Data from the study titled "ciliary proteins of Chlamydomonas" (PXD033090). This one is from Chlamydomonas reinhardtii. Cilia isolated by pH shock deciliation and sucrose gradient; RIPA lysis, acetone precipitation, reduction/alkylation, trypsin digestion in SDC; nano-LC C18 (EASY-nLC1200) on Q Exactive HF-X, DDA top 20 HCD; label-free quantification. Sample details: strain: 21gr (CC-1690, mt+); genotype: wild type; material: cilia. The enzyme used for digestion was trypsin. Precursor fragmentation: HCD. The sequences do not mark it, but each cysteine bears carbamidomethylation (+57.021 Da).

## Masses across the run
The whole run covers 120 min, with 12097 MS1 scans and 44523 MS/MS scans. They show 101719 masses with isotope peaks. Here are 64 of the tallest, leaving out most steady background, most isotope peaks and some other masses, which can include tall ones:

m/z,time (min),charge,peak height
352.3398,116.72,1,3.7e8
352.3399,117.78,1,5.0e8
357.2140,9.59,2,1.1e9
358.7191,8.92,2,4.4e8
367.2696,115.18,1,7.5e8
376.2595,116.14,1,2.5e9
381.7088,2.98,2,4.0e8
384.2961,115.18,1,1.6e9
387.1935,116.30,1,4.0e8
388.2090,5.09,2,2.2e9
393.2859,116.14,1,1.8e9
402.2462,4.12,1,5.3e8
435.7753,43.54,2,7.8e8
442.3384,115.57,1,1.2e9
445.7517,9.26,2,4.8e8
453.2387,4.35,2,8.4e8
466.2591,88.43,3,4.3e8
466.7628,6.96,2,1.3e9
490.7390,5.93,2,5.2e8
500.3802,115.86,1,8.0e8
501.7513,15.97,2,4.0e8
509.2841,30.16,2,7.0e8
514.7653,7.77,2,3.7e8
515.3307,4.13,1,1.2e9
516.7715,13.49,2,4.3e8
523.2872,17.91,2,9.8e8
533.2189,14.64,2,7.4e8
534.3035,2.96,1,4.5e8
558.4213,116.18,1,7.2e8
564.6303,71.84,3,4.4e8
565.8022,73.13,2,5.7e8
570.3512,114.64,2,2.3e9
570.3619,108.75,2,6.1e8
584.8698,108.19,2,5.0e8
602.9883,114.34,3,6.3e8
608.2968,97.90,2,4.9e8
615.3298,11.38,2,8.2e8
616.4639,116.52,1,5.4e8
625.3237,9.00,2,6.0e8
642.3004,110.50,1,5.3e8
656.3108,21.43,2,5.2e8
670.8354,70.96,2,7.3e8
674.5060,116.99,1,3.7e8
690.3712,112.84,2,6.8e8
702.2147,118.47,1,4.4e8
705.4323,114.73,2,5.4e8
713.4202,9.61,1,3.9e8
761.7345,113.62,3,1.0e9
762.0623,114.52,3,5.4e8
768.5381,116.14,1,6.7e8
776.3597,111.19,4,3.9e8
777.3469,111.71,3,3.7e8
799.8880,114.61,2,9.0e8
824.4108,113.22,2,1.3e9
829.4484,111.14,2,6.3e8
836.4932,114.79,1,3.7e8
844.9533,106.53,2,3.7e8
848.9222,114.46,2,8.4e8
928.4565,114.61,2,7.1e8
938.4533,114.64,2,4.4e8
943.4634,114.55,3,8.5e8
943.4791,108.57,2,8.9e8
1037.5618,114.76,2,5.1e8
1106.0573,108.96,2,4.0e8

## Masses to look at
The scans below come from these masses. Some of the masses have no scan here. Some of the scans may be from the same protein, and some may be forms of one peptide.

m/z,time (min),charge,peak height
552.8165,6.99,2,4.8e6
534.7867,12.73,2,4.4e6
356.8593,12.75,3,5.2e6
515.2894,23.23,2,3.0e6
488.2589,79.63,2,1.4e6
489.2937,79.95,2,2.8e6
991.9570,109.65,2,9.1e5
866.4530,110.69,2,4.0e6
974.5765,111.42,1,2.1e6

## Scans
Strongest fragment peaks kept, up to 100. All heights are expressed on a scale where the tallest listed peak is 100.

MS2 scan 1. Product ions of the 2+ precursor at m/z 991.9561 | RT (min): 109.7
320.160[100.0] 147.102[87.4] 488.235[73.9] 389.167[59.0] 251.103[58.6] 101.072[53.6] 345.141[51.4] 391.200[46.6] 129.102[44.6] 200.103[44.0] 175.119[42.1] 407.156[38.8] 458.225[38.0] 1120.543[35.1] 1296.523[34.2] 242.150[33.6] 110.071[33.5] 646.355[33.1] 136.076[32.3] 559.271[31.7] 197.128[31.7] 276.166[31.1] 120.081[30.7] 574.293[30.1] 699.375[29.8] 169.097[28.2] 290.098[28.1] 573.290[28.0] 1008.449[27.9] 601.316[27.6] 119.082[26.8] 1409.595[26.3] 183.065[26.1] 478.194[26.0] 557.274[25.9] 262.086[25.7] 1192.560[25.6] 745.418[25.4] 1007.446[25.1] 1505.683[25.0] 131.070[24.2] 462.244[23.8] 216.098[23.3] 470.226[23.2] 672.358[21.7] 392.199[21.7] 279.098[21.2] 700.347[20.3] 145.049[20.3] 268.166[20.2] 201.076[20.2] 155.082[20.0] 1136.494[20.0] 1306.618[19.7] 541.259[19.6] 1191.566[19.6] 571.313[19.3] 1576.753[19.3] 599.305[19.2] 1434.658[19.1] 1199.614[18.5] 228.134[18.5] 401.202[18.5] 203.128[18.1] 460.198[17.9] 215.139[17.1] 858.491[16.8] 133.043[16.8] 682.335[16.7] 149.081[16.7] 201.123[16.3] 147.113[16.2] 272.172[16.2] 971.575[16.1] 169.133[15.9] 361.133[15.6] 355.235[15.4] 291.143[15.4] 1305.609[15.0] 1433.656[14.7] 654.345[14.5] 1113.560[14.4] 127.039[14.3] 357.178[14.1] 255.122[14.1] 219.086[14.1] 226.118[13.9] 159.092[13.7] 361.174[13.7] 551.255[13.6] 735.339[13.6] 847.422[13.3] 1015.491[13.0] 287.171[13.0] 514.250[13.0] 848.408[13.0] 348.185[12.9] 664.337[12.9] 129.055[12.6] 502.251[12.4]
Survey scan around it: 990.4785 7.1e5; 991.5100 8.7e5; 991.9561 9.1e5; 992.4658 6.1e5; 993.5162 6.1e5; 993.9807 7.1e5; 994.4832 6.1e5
Call: DYQAAQNALCFTHWTR at M+1 (prob. 0.90)
Fragment matches: 251.103 = a2; 101.072 = Imm-Q; 175.119 = y1; 407.156 = b3; 1120.543 = y8; 110.071 = Imm-H; 136.076 = Imm-Y; 276.166 = y2; 120.081 = Imm-F; 1008.449 = y7 13C; 478.194 = b4; 1192.560 = y9 13C; 1007.446 = y7; 462.244 = y3; 279.098 = b2; 700.347 = y5; 1306.618 = y10 13C; 1191.566 = y9; 599.305 = y4; 1434.658 = y11 13C; 133.043 = Imm-C(cam); 682.335 = y5-H2O; 1305.609 = y10; 1433.656 = y11; 159.092 = Imm-W; 847.422 = y6

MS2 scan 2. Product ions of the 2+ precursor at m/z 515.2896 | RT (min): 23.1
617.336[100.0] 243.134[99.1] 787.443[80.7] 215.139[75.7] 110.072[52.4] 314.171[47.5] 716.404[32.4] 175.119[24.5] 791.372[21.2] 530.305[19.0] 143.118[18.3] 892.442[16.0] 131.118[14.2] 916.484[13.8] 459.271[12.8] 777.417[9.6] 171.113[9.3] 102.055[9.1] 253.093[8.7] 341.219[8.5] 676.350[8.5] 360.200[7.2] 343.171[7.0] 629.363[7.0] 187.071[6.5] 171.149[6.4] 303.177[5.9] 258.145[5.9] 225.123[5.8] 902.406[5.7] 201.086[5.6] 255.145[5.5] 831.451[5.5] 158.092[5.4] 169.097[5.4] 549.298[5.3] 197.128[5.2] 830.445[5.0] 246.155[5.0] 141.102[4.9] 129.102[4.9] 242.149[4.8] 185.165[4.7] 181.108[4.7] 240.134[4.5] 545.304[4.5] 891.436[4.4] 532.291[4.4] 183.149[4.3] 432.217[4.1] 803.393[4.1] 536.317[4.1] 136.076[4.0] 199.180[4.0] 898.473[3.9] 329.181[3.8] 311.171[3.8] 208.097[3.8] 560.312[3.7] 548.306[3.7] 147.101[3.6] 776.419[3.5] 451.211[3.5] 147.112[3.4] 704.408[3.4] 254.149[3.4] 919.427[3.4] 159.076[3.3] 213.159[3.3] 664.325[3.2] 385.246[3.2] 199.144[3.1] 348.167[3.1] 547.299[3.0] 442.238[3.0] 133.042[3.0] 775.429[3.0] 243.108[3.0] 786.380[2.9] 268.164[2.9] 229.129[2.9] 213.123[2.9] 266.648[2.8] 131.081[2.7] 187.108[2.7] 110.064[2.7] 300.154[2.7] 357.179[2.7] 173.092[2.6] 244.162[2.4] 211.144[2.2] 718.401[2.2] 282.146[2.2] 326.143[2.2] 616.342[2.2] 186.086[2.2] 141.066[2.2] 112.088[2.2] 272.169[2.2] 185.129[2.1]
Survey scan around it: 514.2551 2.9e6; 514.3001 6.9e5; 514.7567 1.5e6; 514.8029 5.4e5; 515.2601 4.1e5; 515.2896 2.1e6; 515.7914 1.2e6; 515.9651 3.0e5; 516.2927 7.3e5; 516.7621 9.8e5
Call: LEAVSAVNAR (prob. 0.99)
Fragment matches: 617.336 = y6; 243.134 = b2; 787.443 = y8; 215.139 = a2; 314.171 = b3; 716.404 = y7; 175.119 = y1; 530.305 = y5; 143.118 = internal-AV-CO; 916.484 = y9; 459.271 = y4; 171.113 = internal-AV; 102.055 = Imm-E; 360.200 = y3; 343.171 = y3-NH3; 258.145 = internal-AVS; 225.123 = b2-H2O; 201.086 = internal-EA; 158.092 = y1-NH3; 169.097 = internal-VS-H2O; 246.155 = y2; 240.134 = internal-AVS-H2O; 898.473 = y9-H2O; 329.181 = internal-AVSA; 159.076 = internal-SA; 442.238 = y4-NH3; 229.129 = y2-NH3; 131.081 = internal-SA-CO; 187.108 = internal-VS; 300.154 = internal-EAV; 173.092 = internal-EA-CO; 282.146 = internal-EAV-H2O; 186.086 = internal-NA; 141.066 = internal-SA-H2O; 112.088 = Imm-R-NH3

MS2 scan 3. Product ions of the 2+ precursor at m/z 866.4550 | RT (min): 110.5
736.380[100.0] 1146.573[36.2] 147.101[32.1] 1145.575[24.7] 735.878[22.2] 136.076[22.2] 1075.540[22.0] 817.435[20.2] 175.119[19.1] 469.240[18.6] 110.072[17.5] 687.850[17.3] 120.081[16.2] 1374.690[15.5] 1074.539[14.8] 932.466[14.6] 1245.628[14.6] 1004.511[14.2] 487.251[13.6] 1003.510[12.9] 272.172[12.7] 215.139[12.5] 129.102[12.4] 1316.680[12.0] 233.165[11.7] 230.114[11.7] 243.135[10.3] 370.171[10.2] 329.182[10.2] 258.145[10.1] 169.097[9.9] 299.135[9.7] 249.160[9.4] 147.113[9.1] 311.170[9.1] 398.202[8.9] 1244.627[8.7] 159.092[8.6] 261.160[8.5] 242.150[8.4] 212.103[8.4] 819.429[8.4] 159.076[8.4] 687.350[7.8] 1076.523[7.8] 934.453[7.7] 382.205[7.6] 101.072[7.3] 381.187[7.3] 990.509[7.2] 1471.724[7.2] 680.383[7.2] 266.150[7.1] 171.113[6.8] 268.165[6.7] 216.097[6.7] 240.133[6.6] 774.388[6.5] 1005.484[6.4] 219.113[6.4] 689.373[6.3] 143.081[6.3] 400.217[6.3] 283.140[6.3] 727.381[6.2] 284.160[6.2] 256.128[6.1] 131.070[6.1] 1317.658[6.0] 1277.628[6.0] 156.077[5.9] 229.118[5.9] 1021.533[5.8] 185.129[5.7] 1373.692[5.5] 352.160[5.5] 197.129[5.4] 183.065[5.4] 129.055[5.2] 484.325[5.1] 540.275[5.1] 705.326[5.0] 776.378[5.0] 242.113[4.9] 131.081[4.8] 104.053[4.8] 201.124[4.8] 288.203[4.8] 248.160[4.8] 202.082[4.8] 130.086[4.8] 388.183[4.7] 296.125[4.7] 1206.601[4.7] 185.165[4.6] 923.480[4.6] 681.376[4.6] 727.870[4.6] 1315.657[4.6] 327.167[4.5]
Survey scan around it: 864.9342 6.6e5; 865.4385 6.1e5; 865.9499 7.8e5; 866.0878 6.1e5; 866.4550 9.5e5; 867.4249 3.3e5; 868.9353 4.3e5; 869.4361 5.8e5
Call: SAVSAAVAAADGACLQLR at M+1 (prob. 0.90)
Fragment matches: 1146.573 = y11 13C; 1145.575 = y11; 1075.540 = y10 13C; 817.435 = y7; 175.119 = y1; 469.240 = b6-H2O; 1074.539 = y10; 932.466 = y8; 1245.628 = y12 13C; 1004.511 = y9 13C; 487.251 = b6; 1003.510 = y9; 230.114 = internal-SAA; 329.182 = internal-AVSA; 258.145 = b3; 398.202 = b5-H2O; 1244.627 = y12; 242.150 = internal-AAV; 212.103 = internal-SAA-H2O; 159.076 = b2; 101.072 = Imm-Q; 240.133 = b3-H2O; 689.373 = y5; 131.081 = a2; 288.203 = y2; 327.167 = b4-H2O

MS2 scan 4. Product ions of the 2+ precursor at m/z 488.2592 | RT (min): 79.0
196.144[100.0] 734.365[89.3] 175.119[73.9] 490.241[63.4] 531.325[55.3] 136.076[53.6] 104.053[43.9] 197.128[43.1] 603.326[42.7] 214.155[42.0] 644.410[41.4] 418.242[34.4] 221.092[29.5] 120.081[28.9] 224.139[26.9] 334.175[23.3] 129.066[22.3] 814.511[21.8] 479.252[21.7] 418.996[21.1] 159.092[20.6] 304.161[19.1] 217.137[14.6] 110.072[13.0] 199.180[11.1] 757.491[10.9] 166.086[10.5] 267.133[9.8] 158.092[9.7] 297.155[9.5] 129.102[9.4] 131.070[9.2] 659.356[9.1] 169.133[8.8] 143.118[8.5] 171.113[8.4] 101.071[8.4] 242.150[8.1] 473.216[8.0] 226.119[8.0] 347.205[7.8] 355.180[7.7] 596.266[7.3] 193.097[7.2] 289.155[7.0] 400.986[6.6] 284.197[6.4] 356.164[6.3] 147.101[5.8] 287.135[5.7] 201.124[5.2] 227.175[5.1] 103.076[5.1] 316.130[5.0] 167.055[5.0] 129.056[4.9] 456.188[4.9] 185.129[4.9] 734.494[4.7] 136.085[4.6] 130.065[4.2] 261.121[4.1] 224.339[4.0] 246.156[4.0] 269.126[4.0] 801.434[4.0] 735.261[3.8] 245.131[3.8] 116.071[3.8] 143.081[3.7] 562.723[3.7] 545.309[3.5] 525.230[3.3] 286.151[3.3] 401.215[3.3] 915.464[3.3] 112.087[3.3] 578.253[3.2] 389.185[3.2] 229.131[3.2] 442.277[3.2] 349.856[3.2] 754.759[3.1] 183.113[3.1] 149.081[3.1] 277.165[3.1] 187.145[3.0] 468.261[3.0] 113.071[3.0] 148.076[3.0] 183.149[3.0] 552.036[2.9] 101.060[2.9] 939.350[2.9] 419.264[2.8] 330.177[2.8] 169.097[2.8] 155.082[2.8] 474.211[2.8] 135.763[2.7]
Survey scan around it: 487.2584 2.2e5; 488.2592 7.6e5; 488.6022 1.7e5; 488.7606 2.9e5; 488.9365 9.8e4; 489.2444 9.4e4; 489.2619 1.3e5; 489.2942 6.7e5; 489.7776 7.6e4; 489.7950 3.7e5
Call: QIMLWER (prob. 0.99)
Fragment matches: 734.365 = y5; 175.119 = y1; 490.241 = y3; 104.053 = Imm-M; 603.326 = y4; 214.155 = a2; 224.139 = b2-H2O; 479.252 = precursor-H2O++; 159.092 = Imm-W; 304.161 = y2; 158.092 = y1-NH3; 101.071 = a1; 242.150 = b2; 473.216 = y3-NH3; 355.180 = b3-H2O; 356.164 = b3-NH3; 287.135 = y2-NH3; 286.151 = y2-H2O; 112.087 = Imm-R-NH3; 468.261 = b4-H2O

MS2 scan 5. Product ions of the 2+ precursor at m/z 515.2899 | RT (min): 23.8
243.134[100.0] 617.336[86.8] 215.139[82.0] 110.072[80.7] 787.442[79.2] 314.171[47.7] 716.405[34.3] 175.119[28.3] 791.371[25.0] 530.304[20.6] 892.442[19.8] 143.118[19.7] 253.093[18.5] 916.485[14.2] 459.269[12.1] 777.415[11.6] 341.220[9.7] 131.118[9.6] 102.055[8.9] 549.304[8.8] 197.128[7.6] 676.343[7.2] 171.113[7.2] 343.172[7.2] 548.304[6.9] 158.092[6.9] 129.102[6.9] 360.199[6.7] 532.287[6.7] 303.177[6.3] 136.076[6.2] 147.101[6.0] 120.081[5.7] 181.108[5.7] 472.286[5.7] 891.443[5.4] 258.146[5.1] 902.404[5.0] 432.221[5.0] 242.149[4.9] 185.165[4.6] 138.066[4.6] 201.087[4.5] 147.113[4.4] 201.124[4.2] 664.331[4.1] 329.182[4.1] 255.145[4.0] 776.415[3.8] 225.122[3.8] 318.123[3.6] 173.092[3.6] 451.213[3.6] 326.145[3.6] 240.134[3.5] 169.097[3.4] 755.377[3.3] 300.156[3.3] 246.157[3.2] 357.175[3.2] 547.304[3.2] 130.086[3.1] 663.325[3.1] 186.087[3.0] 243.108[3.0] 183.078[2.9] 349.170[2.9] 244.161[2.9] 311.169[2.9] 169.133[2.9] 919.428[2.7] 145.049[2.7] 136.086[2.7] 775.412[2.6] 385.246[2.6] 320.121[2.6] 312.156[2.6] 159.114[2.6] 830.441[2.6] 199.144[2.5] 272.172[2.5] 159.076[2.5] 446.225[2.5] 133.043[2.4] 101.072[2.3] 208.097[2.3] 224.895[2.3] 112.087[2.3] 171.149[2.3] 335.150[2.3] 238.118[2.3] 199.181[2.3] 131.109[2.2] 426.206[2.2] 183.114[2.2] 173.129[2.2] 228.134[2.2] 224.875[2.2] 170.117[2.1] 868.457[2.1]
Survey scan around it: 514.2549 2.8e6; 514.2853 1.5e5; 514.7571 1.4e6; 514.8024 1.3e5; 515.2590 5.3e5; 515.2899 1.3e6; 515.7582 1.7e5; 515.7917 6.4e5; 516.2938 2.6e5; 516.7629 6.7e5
The same precursor as scan 2. Recurring here: that scan's y2, y3, y4, y5, y6, y7, y8 and y9.
Call: LEAVSAVNAR (prob. 0.99)
Fragment matches: 243.134 = b2; 617.336 = y6; 215.139 = a2; 787.442 = y8; 314.171 = b3; 716.405 = y7; 175.119 = y1; 530.304 = y5; 143.118 = internal-AV-CO; 916.485 = y9; 459.269 = y4; 102.055 = Imm-E; 171.113 = internal-AV; 343.172 = y3-NH3; 158.092 = y1-NH3; 360.199 = y3; 258.146 = internal-AVS; 201.087 = internal-EA; 329.182 = internal-AVSA; 225.122 = b2-H2O; 173.092 = internal-EA-CO; 240.134 = internal-AVS-H2O; 300.156 = internal-EAV; 246.157 = y2; 186.087 = internal-NA; 183.078 = internal-EA-H2O; 159.076 = internal-SA; 112.087 = Imm-R-NH3

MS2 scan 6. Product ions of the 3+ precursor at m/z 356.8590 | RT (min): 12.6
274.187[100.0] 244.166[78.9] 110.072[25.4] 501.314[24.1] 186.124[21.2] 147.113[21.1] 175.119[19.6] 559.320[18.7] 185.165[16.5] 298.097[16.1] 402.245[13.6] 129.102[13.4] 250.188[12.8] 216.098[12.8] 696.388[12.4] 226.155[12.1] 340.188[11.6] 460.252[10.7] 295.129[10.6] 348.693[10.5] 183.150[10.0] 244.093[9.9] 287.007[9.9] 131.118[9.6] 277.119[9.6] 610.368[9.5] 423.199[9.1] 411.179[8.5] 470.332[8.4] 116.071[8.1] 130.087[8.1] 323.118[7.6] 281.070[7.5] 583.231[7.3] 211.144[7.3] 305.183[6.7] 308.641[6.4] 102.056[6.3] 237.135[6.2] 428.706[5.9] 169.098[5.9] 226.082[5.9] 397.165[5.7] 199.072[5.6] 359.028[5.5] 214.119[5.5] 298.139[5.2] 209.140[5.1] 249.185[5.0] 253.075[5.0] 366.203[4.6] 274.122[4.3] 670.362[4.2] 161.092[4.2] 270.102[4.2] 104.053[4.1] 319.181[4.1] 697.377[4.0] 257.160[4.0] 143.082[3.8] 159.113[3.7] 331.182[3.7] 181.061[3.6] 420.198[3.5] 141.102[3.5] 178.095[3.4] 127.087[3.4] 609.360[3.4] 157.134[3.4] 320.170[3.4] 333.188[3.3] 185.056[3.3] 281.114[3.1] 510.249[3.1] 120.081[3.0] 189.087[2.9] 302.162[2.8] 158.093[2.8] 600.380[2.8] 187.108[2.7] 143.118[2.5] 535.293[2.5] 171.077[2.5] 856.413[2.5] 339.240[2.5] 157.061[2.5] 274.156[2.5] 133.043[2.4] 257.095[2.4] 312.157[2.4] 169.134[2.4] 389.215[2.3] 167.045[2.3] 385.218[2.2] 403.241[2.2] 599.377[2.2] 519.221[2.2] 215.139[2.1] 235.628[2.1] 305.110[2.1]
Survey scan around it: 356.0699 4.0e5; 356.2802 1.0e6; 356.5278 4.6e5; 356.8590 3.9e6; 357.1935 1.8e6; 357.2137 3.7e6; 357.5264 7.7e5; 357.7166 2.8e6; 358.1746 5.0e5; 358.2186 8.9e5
Call: VLCHVADVR (prob. 0.99)
Fragment matches: 274.187 = y2; 110.072 = Imm-H; 175.119 = y1; 559.320 = y5; 185.165 = a2; 460.252 = y4; 348.693 = y6++; 423.199 = internal-HVAD; 411.179 = internal-LCH; 428.706 = y7++; 397.165 = internal-CHV; 257.160 = y2-NH3; 420.198 = y7-NH3++; 510.249 = b4; 158.093 = y1-NH3; 856.413 = y7; 133.043 = Imm-C(cam); 389.215 = y3

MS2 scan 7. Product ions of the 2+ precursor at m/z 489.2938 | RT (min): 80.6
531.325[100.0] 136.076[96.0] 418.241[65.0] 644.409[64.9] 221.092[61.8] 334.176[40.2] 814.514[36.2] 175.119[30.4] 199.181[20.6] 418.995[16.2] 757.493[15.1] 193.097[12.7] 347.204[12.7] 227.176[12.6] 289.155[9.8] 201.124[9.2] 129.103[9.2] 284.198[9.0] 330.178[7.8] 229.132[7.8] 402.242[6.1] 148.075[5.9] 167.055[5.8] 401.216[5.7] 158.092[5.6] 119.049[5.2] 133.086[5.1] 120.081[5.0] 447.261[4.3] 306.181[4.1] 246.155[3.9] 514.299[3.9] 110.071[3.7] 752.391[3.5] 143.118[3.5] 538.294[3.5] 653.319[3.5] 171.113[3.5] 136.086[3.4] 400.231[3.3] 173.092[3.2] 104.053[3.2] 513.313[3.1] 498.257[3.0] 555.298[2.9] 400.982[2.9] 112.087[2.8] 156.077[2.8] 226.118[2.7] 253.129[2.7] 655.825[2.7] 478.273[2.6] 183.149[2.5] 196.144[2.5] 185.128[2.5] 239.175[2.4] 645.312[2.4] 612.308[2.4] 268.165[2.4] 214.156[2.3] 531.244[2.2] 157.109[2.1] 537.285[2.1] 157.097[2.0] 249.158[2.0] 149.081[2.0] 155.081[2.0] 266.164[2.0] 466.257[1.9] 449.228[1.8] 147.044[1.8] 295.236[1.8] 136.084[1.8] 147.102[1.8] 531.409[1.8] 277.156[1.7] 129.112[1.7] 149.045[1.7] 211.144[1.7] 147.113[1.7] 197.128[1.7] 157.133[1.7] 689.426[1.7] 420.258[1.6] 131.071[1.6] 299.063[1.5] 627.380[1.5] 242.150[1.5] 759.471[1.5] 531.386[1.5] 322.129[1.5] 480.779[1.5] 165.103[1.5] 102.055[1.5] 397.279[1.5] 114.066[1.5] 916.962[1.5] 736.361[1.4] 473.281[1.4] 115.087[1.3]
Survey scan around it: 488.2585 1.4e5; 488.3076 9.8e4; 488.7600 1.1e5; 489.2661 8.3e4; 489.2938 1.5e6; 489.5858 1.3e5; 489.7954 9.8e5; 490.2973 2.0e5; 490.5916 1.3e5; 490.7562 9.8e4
Call: YGLLLATAR (prob. 0.99)
Fragment matches: 531.325 = y5; 136.076 = Imm-Y; 418.241 = y4; 644.409 = y6; 221.092 = b2; 334.176 = b3; 814.514 = y8; 175.119 = y1; 199.181 = internal-LL-CO; 757.493 = y7; 193.097 = a2; 347.204 = y3; 227.176 = internal-LL; 284.198 = internal-GLL; 330.178 = y3-NH3; 229.132 = y2-NH3; 401.216 = y4-NH3; 158.092 = y1-NH3; 447.261 = b4; 306.181 = a3; 246.155 = y2; 514.299 = y5-NH3; 143.118 = internal-GL-CO; 171.113 = internal-GL; 400.231 = y4-H2O; 173.092 = internal-AT; 513.313 = y5-H2O; 112.087 = Imm-R-NH3; 185.128 = internal-LA; 157.109 = y1-H2O; 155.081 = internal-AT-H2O; 266.164 = y5++; 157.133 = internal-LA-CO; 627.380 = y6-NH3; 480.779 = precursor-NH3++; 397.279 = internal-GLLL

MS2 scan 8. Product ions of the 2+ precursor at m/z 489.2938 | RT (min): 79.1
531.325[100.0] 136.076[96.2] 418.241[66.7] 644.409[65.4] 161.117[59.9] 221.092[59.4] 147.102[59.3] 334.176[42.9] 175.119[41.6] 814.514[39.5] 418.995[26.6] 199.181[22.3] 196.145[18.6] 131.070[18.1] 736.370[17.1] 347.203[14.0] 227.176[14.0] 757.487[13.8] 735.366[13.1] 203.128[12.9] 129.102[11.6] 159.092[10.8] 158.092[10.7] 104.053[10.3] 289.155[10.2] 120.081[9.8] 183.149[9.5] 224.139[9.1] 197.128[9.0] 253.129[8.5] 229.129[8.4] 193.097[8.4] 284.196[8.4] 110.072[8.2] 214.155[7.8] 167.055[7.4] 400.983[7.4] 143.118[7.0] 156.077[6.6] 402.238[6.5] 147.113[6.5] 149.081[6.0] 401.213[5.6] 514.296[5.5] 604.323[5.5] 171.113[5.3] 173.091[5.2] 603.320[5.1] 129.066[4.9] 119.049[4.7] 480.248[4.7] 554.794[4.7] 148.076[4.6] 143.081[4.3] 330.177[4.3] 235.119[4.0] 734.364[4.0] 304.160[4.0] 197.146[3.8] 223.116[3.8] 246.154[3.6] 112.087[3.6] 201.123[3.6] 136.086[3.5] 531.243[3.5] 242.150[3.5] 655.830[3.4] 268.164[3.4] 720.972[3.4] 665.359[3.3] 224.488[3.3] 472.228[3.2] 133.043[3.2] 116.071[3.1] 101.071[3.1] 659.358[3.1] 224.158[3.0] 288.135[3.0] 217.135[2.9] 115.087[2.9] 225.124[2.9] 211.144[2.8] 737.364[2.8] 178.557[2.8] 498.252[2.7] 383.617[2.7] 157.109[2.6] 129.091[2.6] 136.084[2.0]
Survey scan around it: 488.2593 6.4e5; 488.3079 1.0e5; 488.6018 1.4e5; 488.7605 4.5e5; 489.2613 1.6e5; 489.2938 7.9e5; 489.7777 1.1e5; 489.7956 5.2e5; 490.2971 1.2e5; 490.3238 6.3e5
Same precursor as scan 7, but 2 min earlier. The peaks in common include that scan's y1, y2, y3, y4, y5, y6, y7 and y8.
Call: YGLLLATAR (prob. 0.99)
Fragment matches: 531.325 = y5; 136.076 = Imm-Y; 418.241 = y4; 644.409 = y6; 221.092 = b2; 334.176 = b3; 175.119 = y1; 814.514 = y8; 199.181 = internal-LL-CO; 347.203 = y3; 227.176 = internal-LL; 757.487 = y7; 158.092 = y1-NH3; 229.129 = y2-NH3; 193.097 = a2; 284.196 = internal-GLL; 143.118 = internal-GL-CO; 401.213 = y4-NH3; 514.296 = y5-NH3; 171.113 = internal-GL; 173.091 = internal-AT; 330.177 = y3-NH3; 246.154 = y2; 112.087 = Imm-R-NH3; 157.109 = y1-H2O

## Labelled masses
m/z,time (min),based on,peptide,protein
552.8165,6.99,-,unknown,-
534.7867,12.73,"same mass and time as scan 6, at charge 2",VLCHVADVR,FAP172
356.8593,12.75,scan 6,VLCHVADVR,FAP172
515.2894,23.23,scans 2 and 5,LEAVSAVNAR,FAP172
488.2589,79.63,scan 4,QIMLWER,FAP172
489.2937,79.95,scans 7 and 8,YGLLLATAR,FAP172
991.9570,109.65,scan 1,DYQAAQNALCFTHWTR at M+1,-
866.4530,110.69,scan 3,SAVSAAVAAADGACLQLR at M+1,FAP172
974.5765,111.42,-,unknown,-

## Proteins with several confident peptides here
- Scans 2, 3, 4, 5, 6, 7 and 8: 5 peptides of Flagellar-associated protein 172 (FAP172, A0A0A1GYE8). These scans cover residues 651-657, 791-808, 816-834 and 895-903 of its 904 residues.